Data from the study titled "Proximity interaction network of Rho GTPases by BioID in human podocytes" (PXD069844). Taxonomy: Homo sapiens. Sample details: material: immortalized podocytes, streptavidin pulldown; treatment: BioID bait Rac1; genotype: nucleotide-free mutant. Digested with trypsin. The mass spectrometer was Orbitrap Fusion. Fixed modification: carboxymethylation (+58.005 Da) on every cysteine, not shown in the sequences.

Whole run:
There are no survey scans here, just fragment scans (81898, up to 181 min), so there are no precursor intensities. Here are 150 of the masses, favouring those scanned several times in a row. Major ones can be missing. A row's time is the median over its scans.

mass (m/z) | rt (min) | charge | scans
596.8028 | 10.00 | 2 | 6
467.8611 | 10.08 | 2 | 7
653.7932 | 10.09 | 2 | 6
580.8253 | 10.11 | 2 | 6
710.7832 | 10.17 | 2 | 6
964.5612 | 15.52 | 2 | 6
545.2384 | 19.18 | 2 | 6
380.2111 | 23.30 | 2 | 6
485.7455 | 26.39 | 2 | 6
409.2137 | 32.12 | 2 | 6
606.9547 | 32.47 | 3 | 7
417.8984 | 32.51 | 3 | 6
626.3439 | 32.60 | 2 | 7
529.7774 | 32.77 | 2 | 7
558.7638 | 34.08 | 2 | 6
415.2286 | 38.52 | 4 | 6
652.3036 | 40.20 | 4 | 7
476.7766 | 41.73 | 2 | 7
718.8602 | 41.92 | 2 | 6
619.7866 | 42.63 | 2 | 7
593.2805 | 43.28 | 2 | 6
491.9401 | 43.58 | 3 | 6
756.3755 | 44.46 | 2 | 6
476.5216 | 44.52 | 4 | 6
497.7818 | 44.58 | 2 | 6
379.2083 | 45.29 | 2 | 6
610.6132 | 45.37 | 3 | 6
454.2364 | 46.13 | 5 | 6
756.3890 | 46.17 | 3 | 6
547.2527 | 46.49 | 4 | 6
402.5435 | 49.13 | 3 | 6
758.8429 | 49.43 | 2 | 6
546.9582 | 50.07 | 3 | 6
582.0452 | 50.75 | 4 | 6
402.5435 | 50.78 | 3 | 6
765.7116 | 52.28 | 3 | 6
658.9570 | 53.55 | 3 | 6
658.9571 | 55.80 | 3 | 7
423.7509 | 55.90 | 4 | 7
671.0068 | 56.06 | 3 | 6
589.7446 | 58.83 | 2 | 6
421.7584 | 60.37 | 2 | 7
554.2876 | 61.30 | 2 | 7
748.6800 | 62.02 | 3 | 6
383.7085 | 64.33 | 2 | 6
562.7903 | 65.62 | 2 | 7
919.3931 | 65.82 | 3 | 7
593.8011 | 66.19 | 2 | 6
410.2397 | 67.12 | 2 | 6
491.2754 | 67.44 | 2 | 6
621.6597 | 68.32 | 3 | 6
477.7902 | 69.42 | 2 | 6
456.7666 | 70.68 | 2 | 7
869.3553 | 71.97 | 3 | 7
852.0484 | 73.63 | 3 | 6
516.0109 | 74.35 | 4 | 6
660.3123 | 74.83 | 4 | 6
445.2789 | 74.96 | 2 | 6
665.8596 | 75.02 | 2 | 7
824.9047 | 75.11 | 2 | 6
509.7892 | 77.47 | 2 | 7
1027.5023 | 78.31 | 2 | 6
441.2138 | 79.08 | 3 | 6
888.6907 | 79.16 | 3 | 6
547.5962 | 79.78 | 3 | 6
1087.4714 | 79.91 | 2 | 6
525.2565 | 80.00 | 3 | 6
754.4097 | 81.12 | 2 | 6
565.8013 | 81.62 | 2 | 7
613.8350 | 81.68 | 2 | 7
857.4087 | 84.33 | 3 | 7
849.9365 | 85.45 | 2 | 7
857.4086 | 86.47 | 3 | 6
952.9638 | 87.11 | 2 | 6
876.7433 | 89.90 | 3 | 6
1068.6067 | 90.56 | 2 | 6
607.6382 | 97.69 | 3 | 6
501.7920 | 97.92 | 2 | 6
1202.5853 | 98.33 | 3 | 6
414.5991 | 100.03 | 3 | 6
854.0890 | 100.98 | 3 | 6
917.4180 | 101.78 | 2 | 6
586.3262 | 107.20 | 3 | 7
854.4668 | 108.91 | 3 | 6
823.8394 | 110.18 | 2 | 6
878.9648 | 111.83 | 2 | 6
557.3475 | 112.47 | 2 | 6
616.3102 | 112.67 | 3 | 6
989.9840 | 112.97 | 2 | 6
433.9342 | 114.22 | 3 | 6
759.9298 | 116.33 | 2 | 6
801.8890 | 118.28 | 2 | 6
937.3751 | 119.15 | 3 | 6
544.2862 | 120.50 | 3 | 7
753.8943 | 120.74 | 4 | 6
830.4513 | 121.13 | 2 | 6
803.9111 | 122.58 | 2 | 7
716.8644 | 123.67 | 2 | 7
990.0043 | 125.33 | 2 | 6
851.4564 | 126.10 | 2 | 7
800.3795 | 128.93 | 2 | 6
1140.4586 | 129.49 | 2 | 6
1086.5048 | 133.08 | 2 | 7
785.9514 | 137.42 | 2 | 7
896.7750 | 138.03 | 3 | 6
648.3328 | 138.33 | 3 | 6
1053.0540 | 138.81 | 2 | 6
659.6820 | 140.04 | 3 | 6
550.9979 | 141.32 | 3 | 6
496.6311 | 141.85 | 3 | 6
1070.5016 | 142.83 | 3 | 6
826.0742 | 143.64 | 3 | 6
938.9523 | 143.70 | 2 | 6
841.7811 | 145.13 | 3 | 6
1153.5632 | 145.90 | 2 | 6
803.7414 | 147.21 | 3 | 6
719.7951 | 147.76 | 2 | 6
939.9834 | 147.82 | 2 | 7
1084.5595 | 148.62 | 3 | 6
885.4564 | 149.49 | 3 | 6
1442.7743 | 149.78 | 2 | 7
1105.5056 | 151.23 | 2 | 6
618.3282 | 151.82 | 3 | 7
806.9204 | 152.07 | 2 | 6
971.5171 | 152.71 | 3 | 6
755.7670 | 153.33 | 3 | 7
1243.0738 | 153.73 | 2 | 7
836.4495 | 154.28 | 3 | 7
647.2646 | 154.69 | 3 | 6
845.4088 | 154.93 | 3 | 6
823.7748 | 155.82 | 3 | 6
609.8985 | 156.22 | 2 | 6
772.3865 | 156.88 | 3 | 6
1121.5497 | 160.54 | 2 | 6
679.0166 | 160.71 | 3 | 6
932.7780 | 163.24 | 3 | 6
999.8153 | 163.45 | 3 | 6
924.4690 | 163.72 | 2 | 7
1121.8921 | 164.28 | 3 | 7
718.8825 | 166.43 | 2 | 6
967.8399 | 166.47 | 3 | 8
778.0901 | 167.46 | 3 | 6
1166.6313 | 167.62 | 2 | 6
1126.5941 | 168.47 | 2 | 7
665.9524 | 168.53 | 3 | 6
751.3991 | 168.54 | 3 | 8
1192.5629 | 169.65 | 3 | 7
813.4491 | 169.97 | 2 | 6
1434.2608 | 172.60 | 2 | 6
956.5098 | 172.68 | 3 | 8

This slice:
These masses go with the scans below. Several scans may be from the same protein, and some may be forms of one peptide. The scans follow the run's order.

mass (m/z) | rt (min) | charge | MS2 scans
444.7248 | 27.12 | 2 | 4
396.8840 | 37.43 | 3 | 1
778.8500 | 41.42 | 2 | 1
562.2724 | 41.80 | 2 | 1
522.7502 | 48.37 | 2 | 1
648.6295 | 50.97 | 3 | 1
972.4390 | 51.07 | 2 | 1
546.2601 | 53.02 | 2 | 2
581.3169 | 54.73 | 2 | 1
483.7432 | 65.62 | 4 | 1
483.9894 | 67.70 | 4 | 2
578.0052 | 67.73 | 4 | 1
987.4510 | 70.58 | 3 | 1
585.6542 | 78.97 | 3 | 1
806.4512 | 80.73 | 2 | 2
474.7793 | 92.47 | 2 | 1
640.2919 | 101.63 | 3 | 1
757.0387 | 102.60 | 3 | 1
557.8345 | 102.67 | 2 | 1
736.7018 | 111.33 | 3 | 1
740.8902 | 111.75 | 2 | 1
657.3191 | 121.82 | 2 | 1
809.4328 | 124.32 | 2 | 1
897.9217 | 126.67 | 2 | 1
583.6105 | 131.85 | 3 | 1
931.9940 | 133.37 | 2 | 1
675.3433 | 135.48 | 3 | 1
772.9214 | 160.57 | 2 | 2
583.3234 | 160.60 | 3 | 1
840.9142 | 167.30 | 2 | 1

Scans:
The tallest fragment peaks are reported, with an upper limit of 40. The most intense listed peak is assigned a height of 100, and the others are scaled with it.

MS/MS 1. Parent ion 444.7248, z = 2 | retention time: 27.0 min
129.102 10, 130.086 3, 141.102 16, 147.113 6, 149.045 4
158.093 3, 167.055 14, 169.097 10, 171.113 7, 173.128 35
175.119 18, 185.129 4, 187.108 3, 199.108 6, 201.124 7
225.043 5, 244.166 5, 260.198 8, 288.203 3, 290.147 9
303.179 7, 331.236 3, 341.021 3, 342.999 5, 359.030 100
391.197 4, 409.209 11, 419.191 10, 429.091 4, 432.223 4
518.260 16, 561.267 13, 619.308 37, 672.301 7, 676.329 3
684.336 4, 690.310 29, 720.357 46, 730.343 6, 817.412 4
Candidates:
1) APTTVEDR [99%]
Protein: Golgi reassembly-stacking protein 2 (GORASP2, Q9H8Y8)
Annotation: 175.119: y1, 290.147: y2, 419.191: y3, 518.260: y4, 619.308: y5, 720.357: y6, 817.412: y7, 409.209: y7++, 169.097: b2, 158.093: y1-NH3, 141.102: a2

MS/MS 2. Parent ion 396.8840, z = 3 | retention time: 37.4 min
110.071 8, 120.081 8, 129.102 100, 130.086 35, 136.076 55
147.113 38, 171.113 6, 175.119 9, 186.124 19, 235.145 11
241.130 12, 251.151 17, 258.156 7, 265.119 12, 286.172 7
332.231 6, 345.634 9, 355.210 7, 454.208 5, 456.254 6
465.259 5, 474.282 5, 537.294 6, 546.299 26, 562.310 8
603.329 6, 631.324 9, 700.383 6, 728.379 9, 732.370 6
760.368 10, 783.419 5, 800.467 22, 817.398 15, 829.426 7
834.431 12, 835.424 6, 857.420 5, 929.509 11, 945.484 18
Candidates:
1) PTRPFEEGKK [99%]
Protein: Golgi reassembly-stacking protein 2 (GORASP2, Q9H8Y8)
Annotation: 147.113: y1, 332.231: y3, 834.431: y7, 546.299: y9++, 355.210: b3, 728.379: b6, 857.420: b7, 129.102: y1-H2O, 130.086: y1-NH3, 537.294: y9-H2O++, 171.113: a2, 700.383: a6, 829.426: a7, 120.081: F immonium

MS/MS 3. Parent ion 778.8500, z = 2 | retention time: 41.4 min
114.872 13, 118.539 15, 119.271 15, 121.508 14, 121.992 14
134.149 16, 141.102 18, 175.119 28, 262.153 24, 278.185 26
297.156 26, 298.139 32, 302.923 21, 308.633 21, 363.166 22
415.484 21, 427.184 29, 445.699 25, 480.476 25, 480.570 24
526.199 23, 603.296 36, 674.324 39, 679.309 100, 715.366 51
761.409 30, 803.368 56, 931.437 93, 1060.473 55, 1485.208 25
Candidates:
1) AGAPAEEGAEAADNQR [99%]
Protein: Coiled-coil domain-containing protein 8 (CCDC8, Q9H0W5)
Annotation: 175.119: y1, 603.296: y5, 674.324: y6, 803.368: y7, 931.437: y9, 1060.473: y10, 679.309: y13++, 297.156: b4, 298.139: internal PAE, 427.184: internal PAEE

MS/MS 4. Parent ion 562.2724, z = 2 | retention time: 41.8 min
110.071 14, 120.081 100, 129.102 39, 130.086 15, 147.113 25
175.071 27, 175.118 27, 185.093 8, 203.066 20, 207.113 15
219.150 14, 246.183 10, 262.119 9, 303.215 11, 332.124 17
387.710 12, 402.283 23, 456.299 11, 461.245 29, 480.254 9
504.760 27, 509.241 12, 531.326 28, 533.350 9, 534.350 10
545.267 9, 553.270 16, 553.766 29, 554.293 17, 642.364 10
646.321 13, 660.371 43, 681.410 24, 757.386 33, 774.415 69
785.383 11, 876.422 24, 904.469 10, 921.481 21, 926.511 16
Candidates:
1) DSFNEEVRK [99%]
Protein: Integrin beta-5 (ITGB5, P18084)
Annotation: 147.113: y1, 303.215: y2, 402.283: y3, 531.326: y4, 660.371: y5, 774.415: y6, 387.710: y6++, 921.481: y7, 461.245: y7++, 504.760: y8++, 203.066: b2, 129.102: y1-H2O, 130.086: y1-NH3, 642.364: y5-H2O, 757.386: y6-NH3, 332.124: b3-H2O, 175.071: a2, 553.270: precursor-H2O++, 553.766: precursor-NH3++, 262.119: internal FN, 120.081: F immonium

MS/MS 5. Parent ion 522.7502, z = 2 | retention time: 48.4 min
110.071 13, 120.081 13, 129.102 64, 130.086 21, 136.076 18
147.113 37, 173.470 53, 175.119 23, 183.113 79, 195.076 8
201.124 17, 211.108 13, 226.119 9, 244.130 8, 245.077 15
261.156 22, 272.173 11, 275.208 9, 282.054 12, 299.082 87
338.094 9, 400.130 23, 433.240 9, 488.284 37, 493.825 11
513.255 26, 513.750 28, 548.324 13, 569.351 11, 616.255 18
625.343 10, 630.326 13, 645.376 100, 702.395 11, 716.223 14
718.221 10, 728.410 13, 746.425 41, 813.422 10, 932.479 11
Candidates:
1) CHTPPLYR [98%]
Protein: Large ribosomal subunit protein eL20 (RPL18A, Q02543)
Annotation: 175.119: y1, 548.324: y4, 645.376: y5, 746.425: y6, 299.082: b2, 400.130: b3, 728.410: y6-H2O, 433.240: y7-H2O++, 513.750: precursor-H2O++, 110.071: H immonium, 136.076: Y immonium

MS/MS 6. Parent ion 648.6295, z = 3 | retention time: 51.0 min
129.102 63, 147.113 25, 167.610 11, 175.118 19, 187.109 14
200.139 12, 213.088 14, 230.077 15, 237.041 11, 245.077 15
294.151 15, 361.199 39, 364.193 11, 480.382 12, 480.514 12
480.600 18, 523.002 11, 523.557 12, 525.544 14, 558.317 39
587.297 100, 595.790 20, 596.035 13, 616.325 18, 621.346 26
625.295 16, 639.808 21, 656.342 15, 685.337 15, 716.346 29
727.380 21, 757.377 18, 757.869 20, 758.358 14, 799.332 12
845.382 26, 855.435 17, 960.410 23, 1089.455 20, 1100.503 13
Candidates:
1) AKAEQQAQEDEEPEWR [99%]
Protein: RalA-binding protein 1 (RALBP1, Q15311)
Annotation: 175.118: y1, 361.199: y2, 587.297: y4, 294.151: y4++, 716.346: y5, 845.382: y6, 960.410: y7, 1089.455: y8, 200.139: b2, 656.342: b6, 727.380: b7, 364.193: b7++, 855.435: b8, 245.077: internal ED

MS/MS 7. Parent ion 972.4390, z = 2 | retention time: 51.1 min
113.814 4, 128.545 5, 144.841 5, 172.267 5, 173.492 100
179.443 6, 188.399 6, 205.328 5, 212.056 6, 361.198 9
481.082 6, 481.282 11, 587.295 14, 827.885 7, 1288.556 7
Candidates:
1) AKAEQQAQEDEEPEWR [60%]
Protein: RalA-binding protein 1 (RALBP1, Q15311), if the peptide is right
Annotation: 361.198: y2, 587.295: y4, 1288.556: y10

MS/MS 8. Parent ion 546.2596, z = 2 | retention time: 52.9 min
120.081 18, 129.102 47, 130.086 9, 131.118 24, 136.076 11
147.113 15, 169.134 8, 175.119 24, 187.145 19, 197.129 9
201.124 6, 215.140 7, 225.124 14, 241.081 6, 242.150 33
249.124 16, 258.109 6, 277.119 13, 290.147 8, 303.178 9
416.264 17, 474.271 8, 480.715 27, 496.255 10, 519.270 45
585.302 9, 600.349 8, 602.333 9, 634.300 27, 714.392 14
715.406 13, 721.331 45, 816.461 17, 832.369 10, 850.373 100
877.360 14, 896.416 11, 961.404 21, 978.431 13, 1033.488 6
Candidates:
1) IQESN(deam)GTWR [99%]
Protein: Synaptotagmin-like protein 4 (SYTL4, Q96C24)
Annotation: 175.119: y1, 519.270: y4, 634.300: y5, 721.331: y6, 850.373: y7, 978.431: y8, 242.150: b2, 832.369: y7-H2O, 961.404: y8-NH3, 480.715: y8-H2O++, 225.124: b2-NH3, 258.109: internal QE

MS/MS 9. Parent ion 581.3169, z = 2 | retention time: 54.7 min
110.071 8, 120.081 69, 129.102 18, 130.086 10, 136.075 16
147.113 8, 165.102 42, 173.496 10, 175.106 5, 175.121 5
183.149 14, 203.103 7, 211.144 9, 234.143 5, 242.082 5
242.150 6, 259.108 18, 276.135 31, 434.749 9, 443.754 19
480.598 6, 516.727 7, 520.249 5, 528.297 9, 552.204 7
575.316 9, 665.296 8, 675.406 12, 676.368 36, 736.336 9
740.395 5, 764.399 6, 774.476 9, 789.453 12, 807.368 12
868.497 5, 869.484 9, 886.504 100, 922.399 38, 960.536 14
Candidates:
1) FQPLTAQQTK [99%]
Protein: Cyclin-dependent kinase-like 5 (CDKL5, O76039)
Annotation: 147.113: y1, 575.316: y5, 676.368: y6, 789.453: y7, 886.504: y8, 443.754: y8++, 276.135: b2, 129.102: y1-H2O, 130.086: y1-NH3, 868.497: y8-H2O, 434.749: y8-H2O++, 259.108: b2-NH3, 183.149: internal PL-CO, 211.144: internal PL, 120.081: F immonium
Probably mixed in: IQDAALSCER, 2+, precursor 582.27. Ions: 175.121: y1, 242.150: b2, 665.296: y5, 736.336: y6, 807.368: y7, 922.399: y8

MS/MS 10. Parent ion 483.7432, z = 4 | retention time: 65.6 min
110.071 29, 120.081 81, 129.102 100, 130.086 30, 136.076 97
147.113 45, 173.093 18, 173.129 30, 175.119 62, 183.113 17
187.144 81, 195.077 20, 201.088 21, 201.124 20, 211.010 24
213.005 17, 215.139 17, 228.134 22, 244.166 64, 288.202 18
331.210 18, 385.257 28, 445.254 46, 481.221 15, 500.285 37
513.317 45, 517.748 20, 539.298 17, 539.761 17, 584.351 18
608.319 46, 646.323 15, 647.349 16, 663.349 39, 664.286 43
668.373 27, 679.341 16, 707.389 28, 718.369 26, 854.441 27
Candidates:
1) TLNPHYNHTFVYNGVR [90%]
Protein: Synaptotagmin-like protein 4 (SYTL4, Q96C24)
Annotation: 175.119: y1, 331.210: y3, 445.254: y4, 608.319: y5, 707.389: y6, 854.441: y7, 215.139: b2, 539.761: b9++, 187.144: a2, 228.134: internal LN, 110.071: H immonium, 120.081: F immonium, 136.076: Y immonium

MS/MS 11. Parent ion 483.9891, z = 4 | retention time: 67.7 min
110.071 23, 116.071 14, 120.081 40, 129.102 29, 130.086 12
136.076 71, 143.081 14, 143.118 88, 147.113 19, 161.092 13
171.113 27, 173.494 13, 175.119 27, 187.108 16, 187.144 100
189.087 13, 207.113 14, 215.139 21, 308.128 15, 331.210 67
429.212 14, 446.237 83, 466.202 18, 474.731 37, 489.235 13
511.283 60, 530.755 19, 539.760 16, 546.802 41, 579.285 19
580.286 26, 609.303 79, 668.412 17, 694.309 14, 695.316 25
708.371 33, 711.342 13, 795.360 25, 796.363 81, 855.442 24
Relative to scan 10, the neutral mass is about 0.98 Da heavier. Shared peaks include that scan's b2, b9++, y1 and y3. Moved by the same mass: scan 10's y4 to 446.237, y5 to 609.303, y6 to 708.371, y7 to 855.442.
Candidates:
1) TLNPHYNHTFVYN(deam)GVR [99%]
Protein: Synaptotagmin-like protein 4 (SYTL4, Q96C24)
Annotation: 175.119: y1, 331.210: y3, 446.237: y4, 609.303: y5, 708.371: y6, 855.442: y7, 215.139: b2, 489.235: b8++, 539.760: b9++, 429.212: y4-NH3, 530.755: b9-H2O++, 187.144: a2, 110.071: H immonium, 120.081: F immonium, 136.076: Y immonium

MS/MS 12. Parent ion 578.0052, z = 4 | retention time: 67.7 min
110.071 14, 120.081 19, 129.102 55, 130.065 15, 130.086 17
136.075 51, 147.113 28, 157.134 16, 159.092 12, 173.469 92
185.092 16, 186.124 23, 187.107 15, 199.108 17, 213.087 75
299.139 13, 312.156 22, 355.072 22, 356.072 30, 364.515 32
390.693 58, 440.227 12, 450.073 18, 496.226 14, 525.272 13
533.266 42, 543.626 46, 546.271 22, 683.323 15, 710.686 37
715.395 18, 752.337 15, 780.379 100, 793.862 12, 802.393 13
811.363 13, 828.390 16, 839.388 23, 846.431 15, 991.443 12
Candidates:
1) EDETKPEDCIPDVPGNEHAR [60%]
Protein: Retinitis pigmentosa 9 protein (RP9, Q8TA86), if the peptide is right
Annotation: 683.323: y6, 780.379: y7, 390.693: y7++, 440.227: y8++, 546.271: y10++, 364.515: y10+++, 312.156: internal PDV, 110.071: H immonium

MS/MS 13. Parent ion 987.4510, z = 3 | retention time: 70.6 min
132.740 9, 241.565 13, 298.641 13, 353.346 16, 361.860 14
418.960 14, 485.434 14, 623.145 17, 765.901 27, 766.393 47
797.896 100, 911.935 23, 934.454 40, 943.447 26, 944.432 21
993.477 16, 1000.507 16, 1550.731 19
Candidates: no reliable match

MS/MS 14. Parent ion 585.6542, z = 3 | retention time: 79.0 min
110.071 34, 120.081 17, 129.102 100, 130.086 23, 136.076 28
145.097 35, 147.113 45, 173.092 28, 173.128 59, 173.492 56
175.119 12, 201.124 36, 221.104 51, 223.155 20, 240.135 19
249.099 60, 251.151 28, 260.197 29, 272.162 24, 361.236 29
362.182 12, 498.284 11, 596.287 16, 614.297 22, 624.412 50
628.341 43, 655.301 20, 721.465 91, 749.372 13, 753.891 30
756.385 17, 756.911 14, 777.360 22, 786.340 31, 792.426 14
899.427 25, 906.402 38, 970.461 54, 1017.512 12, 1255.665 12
Candidates:
1) HLESFYEKPPPGLIK [99%]
Protein: Retinitis pigmentosa 9 protein (RP9, Q8TA86)
Annotation: 147.113: y1, 260.197: y2, 624.412: y6, 721.465: y7, 361.236: y7++, 251.151: b2, 614.297: b5, 777.360: b6, 906.402: b7, 129.102: y1-H2O, 130.086: y1-NH3, 362.182: b3-H2O, 596.287: b5-H2O, 223.155: a2, 110.071: H immonium, 120.081: F immonium, 136.076: Y immonium

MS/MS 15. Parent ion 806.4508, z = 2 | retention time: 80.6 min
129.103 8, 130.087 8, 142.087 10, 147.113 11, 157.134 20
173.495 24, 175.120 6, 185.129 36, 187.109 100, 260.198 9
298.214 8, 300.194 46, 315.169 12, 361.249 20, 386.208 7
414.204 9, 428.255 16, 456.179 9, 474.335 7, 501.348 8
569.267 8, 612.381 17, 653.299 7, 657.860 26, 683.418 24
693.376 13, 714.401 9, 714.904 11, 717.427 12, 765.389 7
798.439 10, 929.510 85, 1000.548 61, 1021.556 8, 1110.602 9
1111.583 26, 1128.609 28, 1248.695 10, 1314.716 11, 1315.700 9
Candidates:
1) LAIEKGEQPISADLK [90%]
Protein: Son of sevenless homolog 2 (SOS2, Q07890)
Annotation: 147.113: y1, 260.198: y2, 1000.548: y9, 1314.716: y12, 657.860: y12++, 714.401: y13++, 185.129: b2, 298.214: b3, 612.381: b6, 129.103: y1-H2O, 130.087: y1-NH3, 428.255: y4-H2O, 157.134: a2, 315.169: internal EKG, 714.904: y13++ isotope

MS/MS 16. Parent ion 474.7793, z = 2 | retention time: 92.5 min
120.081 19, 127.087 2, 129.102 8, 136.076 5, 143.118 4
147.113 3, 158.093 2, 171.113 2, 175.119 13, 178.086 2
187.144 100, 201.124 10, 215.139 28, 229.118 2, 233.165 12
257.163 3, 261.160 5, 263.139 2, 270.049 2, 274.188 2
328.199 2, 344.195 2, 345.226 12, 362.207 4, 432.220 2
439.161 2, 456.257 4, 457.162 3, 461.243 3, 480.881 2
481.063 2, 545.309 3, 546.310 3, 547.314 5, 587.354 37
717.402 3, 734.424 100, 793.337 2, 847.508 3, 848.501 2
Candidates:
1) TLFLEAVR [99%]
Protein: Protein diaphanous homolog 2 (DIAPH2, O60879)
Annotation: 175.119: y1, 274.188: y2, 345.226: y3, 587.354: y5, 734.424: y6, 847.508: y7, 215.139: b2, 362.207: b3, 158.093: y1-NH3, 257.163: y2-NH3, 328.199: y3-NH3, 456.257: y4-H2O, 717.402: y6-NH3, 344.195: b3-H2O, 187.144: a2, 143.118: internal AV-CO, 171.113: internal AV, 233.165: internal LF-CO, 261.160: internal LF, 461.243: internal FLEA, 120.081: F immonium

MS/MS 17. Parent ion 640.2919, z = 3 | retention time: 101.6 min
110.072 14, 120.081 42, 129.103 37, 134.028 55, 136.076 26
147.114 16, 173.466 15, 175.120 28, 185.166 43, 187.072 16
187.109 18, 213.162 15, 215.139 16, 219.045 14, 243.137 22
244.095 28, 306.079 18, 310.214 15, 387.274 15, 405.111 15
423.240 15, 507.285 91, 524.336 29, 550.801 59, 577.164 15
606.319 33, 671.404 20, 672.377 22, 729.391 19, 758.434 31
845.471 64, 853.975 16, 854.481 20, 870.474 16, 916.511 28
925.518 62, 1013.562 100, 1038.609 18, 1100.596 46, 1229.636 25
Candidates:
1) N(deam)GCGGEIESPASSFHVLR [95%]
Protein: Integrin beta-5 (ITGB5, P18084)
Annotation: 175.120: y1, 387.274: y3, 524.336: y4, 671.404: y5, 758.434: y6, 845.471: y7, 423.240: y7++, 916.511: y8, 1013.562: y9, 507.285: y9++, 1100.596: y10, 550.801: y10++, 1229.636: y11, 577.164: b6, 606.319: y11-H2O++, 306.079: a3, 185.166: internal VL-CO, 187.072: internal GE, 213.162: internal VL, 215.139: internal EI-CO, 219.045: internal GC, 243.137: internal EI, 244.095: internal GGE, 405.111: internal CGGE, 110.072: H immonium, 120.081: F immonium

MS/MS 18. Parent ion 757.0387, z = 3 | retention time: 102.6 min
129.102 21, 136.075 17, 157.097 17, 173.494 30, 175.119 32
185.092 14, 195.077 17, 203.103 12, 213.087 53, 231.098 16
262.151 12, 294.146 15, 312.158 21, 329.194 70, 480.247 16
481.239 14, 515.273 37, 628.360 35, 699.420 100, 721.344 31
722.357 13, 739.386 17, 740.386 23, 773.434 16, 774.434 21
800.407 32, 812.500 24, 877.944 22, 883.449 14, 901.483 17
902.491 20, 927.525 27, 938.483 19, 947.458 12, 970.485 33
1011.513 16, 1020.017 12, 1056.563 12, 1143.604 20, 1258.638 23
Candidates:
1) ETVGQSLLHQTQM(ox)GDIWPGR [99%]
Protein: Synaptotagmin-like protein 4 (SYTL4, Q96C24)
Annotation: 175.119: y1, 329.194: y3, 515.273: y4, 628.360: y5, 800.407: y7, 947.458: y8, 721.344: y12++, 877.944: y15++, 970.485: y17++, 1020.017: y18++, 231.098: b2, 883.449: y8-CH4SO, 938.483: y17-CH4SO++, 1011.513: y18-NH3++, 213.087: b2-H2O, 312.158: b3-H2O, 203.103: a2, 129.102: internal VG-CO, 157.097: internal VG

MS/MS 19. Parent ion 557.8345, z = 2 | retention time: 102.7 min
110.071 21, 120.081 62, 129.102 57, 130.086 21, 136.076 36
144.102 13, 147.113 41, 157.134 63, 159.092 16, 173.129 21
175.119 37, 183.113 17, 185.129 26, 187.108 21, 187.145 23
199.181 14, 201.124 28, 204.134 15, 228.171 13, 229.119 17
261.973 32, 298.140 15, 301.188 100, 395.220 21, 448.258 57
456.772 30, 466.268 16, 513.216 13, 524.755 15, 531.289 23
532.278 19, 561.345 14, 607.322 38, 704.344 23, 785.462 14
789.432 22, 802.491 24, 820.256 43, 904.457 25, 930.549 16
Candidates:
1) ALQQLLFPGK [99%]
Protein: Sodium-coupled neutral amino acid transporter 5 (SLC38A5, Q8WUX1)
Annotation: 147.113: y1, 204.134: y2, 301.188: y3, 448.258: y4, 561.345: y5, 802.491: y7, 930.549: y8, 185.129: b2, 129.102: y1-H2O, 130.086: y1-NH3, 187.108: y2-NH3, 785.462: y7-NH3, 157.134: a2, 120.081: F immonium

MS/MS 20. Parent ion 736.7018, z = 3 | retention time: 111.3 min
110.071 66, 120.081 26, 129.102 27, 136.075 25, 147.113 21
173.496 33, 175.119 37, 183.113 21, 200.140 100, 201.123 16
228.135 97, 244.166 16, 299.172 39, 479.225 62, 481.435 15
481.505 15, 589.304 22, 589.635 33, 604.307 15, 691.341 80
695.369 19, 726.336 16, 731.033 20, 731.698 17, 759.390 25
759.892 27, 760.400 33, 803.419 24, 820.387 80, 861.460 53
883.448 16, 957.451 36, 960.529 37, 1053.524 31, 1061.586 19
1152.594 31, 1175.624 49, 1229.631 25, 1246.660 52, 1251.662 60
Candidates:
1) (fo)-SVIDLRPEDVVHESGSLGDR [20%]
2) S(fo)VIDLRPEDVVHESGSLGDR [15%]
Protein: Synaptotagmin-like protein 4 (SYTL4, Q96C24), if the peptide is right
Annotation, taking the likeliest candidate: 175.119: y1, 604.307: y6, 691.341: y7, 820.387: y8, 957.451: y9, 479.225: y9++, 883.448: y16++, 1053.524: b9, 1152.594: b10, 1251.662: b11, 759.390: b13++, 695.369: b6-NH3, 731.033: precursor-NH3+++, 183.113: internal SL-H2O, 201.123: internal SL, 110.071: H immonium, 759.892: b13++ isotope, 760.400: b13++ 2nd isotope

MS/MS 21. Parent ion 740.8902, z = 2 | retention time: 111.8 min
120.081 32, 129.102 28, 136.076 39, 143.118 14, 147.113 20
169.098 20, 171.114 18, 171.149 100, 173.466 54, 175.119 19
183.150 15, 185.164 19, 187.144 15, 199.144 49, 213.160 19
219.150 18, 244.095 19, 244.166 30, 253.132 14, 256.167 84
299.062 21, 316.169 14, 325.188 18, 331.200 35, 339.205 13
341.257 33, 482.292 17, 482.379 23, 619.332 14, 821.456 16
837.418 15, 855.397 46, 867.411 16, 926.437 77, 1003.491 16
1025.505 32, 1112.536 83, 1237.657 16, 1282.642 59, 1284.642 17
Candidates:
1) VVGLSVACSYLSPK [99%]
Protein: Ubiquitin carboxyl-terminal hydrolase 43 (USP43, Q70EL4)
Annotation: 147.113: y1, 244.166: y2, 331.200: y3, 855.397: y7, 926.437: y8, 1025.505: y9, 1112.536: y10, 1282.642: y12, 199.144: b2, 256.167: b3, 129.102: y1-H2O, 171.149: a2, 143.118: internal GL-CO, 171.114: internal GL, 136.076: Y immonium

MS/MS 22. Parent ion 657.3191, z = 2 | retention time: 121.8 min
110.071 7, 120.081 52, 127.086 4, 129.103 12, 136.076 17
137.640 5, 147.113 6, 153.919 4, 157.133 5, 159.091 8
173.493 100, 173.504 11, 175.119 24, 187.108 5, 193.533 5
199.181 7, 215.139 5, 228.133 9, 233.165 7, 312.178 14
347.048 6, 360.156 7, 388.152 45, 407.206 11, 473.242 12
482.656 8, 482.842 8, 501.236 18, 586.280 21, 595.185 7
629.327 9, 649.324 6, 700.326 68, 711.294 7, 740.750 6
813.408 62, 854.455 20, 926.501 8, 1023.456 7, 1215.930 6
Candidates:
1) (pyro)-QEFLLNCLHR [99%]
Protein: RalA-binding protein 1 (RALBP1, Q15311)
Annotation: 175.119: y1, 312.178: y2, 586.280: y4, 700.326: y5, 813.408: y6, 407.206: y6++, 926.501: y7, 388.152: b3, 501.236: b4, 360.156: a3, 473.242: a4, 228.133: internal LN, 110.071: H immonium, 120.081: F immonium

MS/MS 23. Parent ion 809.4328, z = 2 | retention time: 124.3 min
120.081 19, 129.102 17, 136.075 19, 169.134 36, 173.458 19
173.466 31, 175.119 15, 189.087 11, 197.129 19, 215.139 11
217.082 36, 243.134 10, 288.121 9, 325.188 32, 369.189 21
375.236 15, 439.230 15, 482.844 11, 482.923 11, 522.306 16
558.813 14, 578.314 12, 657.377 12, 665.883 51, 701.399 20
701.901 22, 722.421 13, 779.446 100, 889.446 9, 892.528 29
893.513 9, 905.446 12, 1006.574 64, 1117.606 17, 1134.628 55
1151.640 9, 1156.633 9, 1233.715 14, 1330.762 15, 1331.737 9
Candidates:
1) SEAPVQNLGSLFSIR [99%]
Protein: Ubiquitin carboxyl-terminal hydrolase 43 (USP43, Q70EL4)
Annotation: 175.119: y1, 375.236: y3, 522.306: y4, 722.421: y6, 779.446: y7, 892.528: y8, 1006.574: y9, 1134.628: y10, 1233.715: y11, 1330.762: y12, 665.883: y12++, 701.399: y13++, 217.082: b2, 288.121: b3, 1117.606: y10-NH3, 558.813: y10-H2O++, 657.377: y12-NH3++, 189.087: a2, 169.134: internal PV-CO, 197.129: internal PV, 325.188: internal PVQ, 439.230: internal PVQN, 120.081: F immonium, 701.901: y13++ isotope

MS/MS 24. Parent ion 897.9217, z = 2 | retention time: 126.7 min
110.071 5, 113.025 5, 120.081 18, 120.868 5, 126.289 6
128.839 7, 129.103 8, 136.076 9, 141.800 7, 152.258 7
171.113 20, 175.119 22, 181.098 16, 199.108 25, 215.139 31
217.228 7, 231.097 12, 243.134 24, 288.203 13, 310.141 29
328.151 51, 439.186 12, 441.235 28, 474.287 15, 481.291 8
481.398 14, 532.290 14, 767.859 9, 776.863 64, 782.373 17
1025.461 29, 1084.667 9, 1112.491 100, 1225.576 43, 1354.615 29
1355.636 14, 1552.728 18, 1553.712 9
Candidates:
1) IEPTELSENCFWLR [99%]
Protein: Protein diaphanous homolog 2 (DIAPH2, O60879)
Annotation: 175.119: y1, 288.203: y2, 474.287: y3, 782.373: y5, 1025.461: y7, 1112.491: y8, 1225.576: y9, 1354.615: y10, 1552.728: y12, 776.863: y12++, 243.134: b2, 441.235: b4, 767.859: y12-H2O++, 215.139: a2, 171.113: internal PT-CO, 181.098: internal PT-H2O, 199.108: internal PT, 231.097: internal TE, 310.141: internal EPT-H2O, 328.151: internal EPT, 120.081: F immonium

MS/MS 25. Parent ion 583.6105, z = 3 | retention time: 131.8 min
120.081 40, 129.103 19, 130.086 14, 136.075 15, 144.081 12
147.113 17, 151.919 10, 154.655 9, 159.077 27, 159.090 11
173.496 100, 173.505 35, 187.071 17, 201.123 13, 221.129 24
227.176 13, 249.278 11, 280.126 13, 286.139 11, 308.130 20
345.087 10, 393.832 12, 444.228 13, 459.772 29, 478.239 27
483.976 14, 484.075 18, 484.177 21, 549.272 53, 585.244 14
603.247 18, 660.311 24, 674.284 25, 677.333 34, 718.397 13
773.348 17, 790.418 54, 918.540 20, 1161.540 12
Candidates:
1) DAPEGGFDAVLQAAVCK [99%]
Protein: Integrin beta-5 (ITGB5, P18084)
Annotation: 147.113: y1, 308.130: y2, 478.239: y4, 549.272: y5, 677.333: y6, 790.418: y7, 187.071: b2, 674.284: b7, 129.103: y1-H2O, 130.086: y1-NH3, 660.311: y6-NH3, 159.077: a2, 286.139: internal DAV, 603.247: internal PEGGFD, 120.081: F immonium

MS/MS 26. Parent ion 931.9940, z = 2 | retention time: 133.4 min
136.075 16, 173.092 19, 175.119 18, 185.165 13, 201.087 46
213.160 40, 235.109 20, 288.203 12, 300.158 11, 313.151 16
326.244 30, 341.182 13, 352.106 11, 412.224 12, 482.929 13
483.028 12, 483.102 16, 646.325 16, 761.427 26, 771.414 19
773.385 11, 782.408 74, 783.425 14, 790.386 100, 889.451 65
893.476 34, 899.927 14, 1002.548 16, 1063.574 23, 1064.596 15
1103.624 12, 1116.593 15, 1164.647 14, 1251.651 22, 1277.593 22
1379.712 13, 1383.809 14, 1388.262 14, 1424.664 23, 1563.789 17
Candidates:
1) VLILFCNLVGSGQQASR [99%]
Protein: Ubiquitin carboxyl-terminal hydrolase 43 (USP43, Q70EL4)
Annotation: 175.119: y1, 646.325: y6, 790.386: y8, 889.451: y9, 1002.548: y10, 1116.593: y11, 1277.593: y12, 1424.664: y13, 213.160: b2, 326.244: b3, 185.165: a2

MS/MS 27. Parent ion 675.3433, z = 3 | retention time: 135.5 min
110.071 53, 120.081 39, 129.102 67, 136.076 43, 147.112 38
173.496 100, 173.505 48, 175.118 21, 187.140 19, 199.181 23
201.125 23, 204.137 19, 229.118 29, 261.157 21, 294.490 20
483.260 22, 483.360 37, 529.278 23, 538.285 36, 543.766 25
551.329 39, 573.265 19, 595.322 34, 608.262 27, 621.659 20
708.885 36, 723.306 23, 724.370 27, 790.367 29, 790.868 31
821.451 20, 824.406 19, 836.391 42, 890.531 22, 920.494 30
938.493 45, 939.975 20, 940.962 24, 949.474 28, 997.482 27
Candidates:
1) (pyro)-QRLDIDLTHLIDSCVNK [99%]
Protein: Protein diaphanous homolog 2 (DIAPH2, O60879)
Annotation: 147.112: y1, 261.157: y2, 723.306: y6, 836.391: y7, 949.474: y8, 543.766: y9++, 724.370: b6, 938.493: b8, 538.285: b9++, 708.885: b12++, 129.102: y1-H2O, 920.494: b8-H2O, 529.278: b9-H2O++, 824.406: b14-NH3++, 110.071: H immonium

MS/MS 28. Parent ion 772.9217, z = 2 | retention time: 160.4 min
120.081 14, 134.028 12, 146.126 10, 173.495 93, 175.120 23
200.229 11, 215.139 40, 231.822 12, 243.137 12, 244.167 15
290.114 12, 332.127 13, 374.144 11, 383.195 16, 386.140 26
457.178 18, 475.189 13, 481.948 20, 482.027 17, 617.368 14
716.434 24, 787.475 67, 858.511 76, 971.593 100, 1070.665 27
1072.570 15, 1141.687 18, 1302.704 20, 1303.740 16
Candidates:
1) EICAVLAAVTEVIR [99%]
Protein: RRP12-like protein (RRP12, Q5JTH9)
Annotation: 175.120: y1, 617.368: y5, 716.434: y6, 787.475: y7, 858.511: y8, 971.593: y9, 1070.665: y10, 1141.687: y11, 1302.704: y12, 243.137: b2, 475.189: b4, 386.140: b3-H2O, 457.178: b4-H2O, 215.139: a2, 332.127: internal CAV

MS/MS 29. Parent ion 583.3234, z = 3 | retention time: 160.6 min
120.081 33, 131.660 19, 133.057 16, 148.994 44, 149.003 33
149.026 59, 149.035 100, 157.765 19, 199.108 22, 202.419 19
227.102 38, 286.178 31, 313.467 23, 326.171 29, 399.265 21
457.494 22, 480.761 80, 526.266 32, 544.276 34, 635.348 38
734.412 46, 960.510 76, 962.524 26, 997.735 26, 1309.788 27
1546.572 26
Candidates:
1) EFITALIPEVILCTK [60%]
Protein: RRP12-like protein (RRP12, Q5JTH9), if the peptide is right
Annotation: 635.348: y5, 734.412: y6, 960.510: y8, 480.761: y8++, 544.276: b5-H2O, 286.178: internal ITA, 326.171: internal PEV, 120.081: F immonium

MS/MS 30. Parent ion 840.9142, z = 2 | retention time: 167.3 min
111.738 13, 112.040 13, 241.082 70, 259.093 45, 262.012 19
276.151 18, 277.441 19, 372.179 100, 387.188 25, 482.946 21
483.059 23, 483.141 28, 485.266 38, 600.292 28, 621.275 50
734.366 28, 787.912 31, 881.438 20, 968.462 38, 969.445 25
Candidates:
1) (ac)-SELLDLSFLSEEEK [99%]
Protein: Synaptotagmin-like protein 4 (SYTL4, Q96C24)
Annotation: 621.275: y5, 734.366: y6, 881.438: y7, 968.462: y8, 259.093: b2, 372.179: b3, 485.266: b4, 600.292: b5, 387.188: y3-H2O, 241.082: b2-H2O

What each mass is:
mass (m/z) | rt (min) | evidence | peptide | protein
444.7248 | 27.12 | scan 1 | APTTVEDR | GORASP2
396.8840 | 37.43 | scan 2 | PTRPFEEGKK | GORASP2
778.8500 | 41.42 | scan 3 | AGAPAEEGAEAADNQR | CCDC8
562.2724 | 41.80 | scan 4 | DSFNEEVRK | ITGB5
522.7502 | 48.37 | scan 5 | CHTPPLYR | RPL18A
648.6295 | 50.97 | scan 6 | AKAEQQAQEDEEPEWR | RALBP1
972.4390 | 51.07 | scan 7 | AKAEQQAQEDEEPEWR (uncertain) | RALBP1, if the peptide is right
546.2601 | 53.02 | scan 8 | IQESN(deam)GTWR | SYTL4
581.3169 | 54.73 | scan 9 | FQPLTAQQTK | CDKL5
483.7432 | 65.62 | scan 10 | TLNPHYNHTFVYNGVR | SYTL4
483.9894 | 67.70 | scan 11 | TLNPHYNHTFVYN(deam)GVR | SYTL4
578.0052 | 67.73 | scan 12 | EDETKPEDCIPDVPGNEHAR (uncertain) | RP9, if the peptide is right
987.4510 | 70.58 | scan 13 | unknown | -
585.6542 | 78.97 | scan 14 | HLESFYEKPPPGLIK | RP9
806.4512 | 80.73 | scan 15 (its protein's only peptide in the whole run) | LAIEKGEQPISADLK | SOS2 (rests on one peptide)
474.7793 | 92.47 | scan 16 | TLFLEAVR | DIAPH2
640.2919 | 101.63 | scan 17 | N(deam)GCGGEIESPASSFHVLR | ITGB5
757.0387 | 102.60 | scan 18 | ETVGQSLLHQTQM(ox)GDIWPGR | SYTL4
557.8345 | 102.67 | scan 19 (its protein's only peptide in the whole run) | ALQQLLFPGK | SLC38A5 (rests on one peptide)
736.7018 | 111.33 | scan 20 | (fo)-SVIDLRPEDVVHESGSLGDR (only a guess) | SYTL4, if the peptide is right
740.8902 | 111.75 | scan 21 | VVGLSVACSYLSPK | USP43
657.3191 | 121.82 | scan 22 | (pyro)-QEFLLNCLHR | RALBP1
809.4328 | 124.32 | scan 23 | SEAPVQNLGSLFSIR | USP43
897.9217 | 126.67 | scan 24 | IEPTELSENCFWLR | DIAPH2
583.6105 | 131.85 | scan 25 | DAPEGGFDAVLQAAVCK | ITGB5
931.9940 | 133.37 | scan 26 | VLILFCNLVGSGQQASR | USP43
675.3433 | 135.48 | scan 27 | (pyro)-QRLDIDLTHLIDSCVNK | DIAPH2
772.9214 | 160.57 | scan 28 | EICAVLAAVTEVIR | RRP12
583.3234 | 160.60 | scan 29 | EFITALIPEVILCTK (uncertain) | RRP12, if the peptide is right
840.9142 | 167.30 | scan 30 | (ac)-SELLDLSFLSEEEK | SYTL4

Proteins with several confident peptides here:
- Scans 1 and 2: 2 peptides of Golgi reassembly-stacking protein 2 (GORASP2, Q9H8Y8). These scans cover residues 203-212 and 421-428 of its 452 residues.
- Scans 4, 17 and 25: 3 peptides of Integrin beta-5 (ITGB5, P18084). These scans cover residues 73-90, 228-236 and 244-260 of its 799 residues.
- Scans 6 and 22: 2 peptides of RalA-binding protein 1 (RALBP1, Q15311). These scans cover residues 405-414 and 599-614 of its 655 residues. Scan 7 may belong here too.
- Scans 8, 10, 11, 18 and 30: 4 peptides of Synaptotagmin-like protein 4 (SYTL4, Q96C24). These scans cover residues 2-15, 93-101, 150-169 and 573-588 of its 671 residues. Scan 20 may belong here too.
- Scans 16, 24 and 27: 3 peptides of Protein diaphanous homolog 2 (DIAPH2, O60879). These scans cover residues 471-487, 646-659 and 1000-1007 of its 1101 residues.
- Scans 21, 23 and 26: 3 peptides of Ubiquitin carboxyl-terminal hydrolase 43 (USP43, Q70EL4). These scans cover residues 398-414 and 446-474 of its 1123 residues.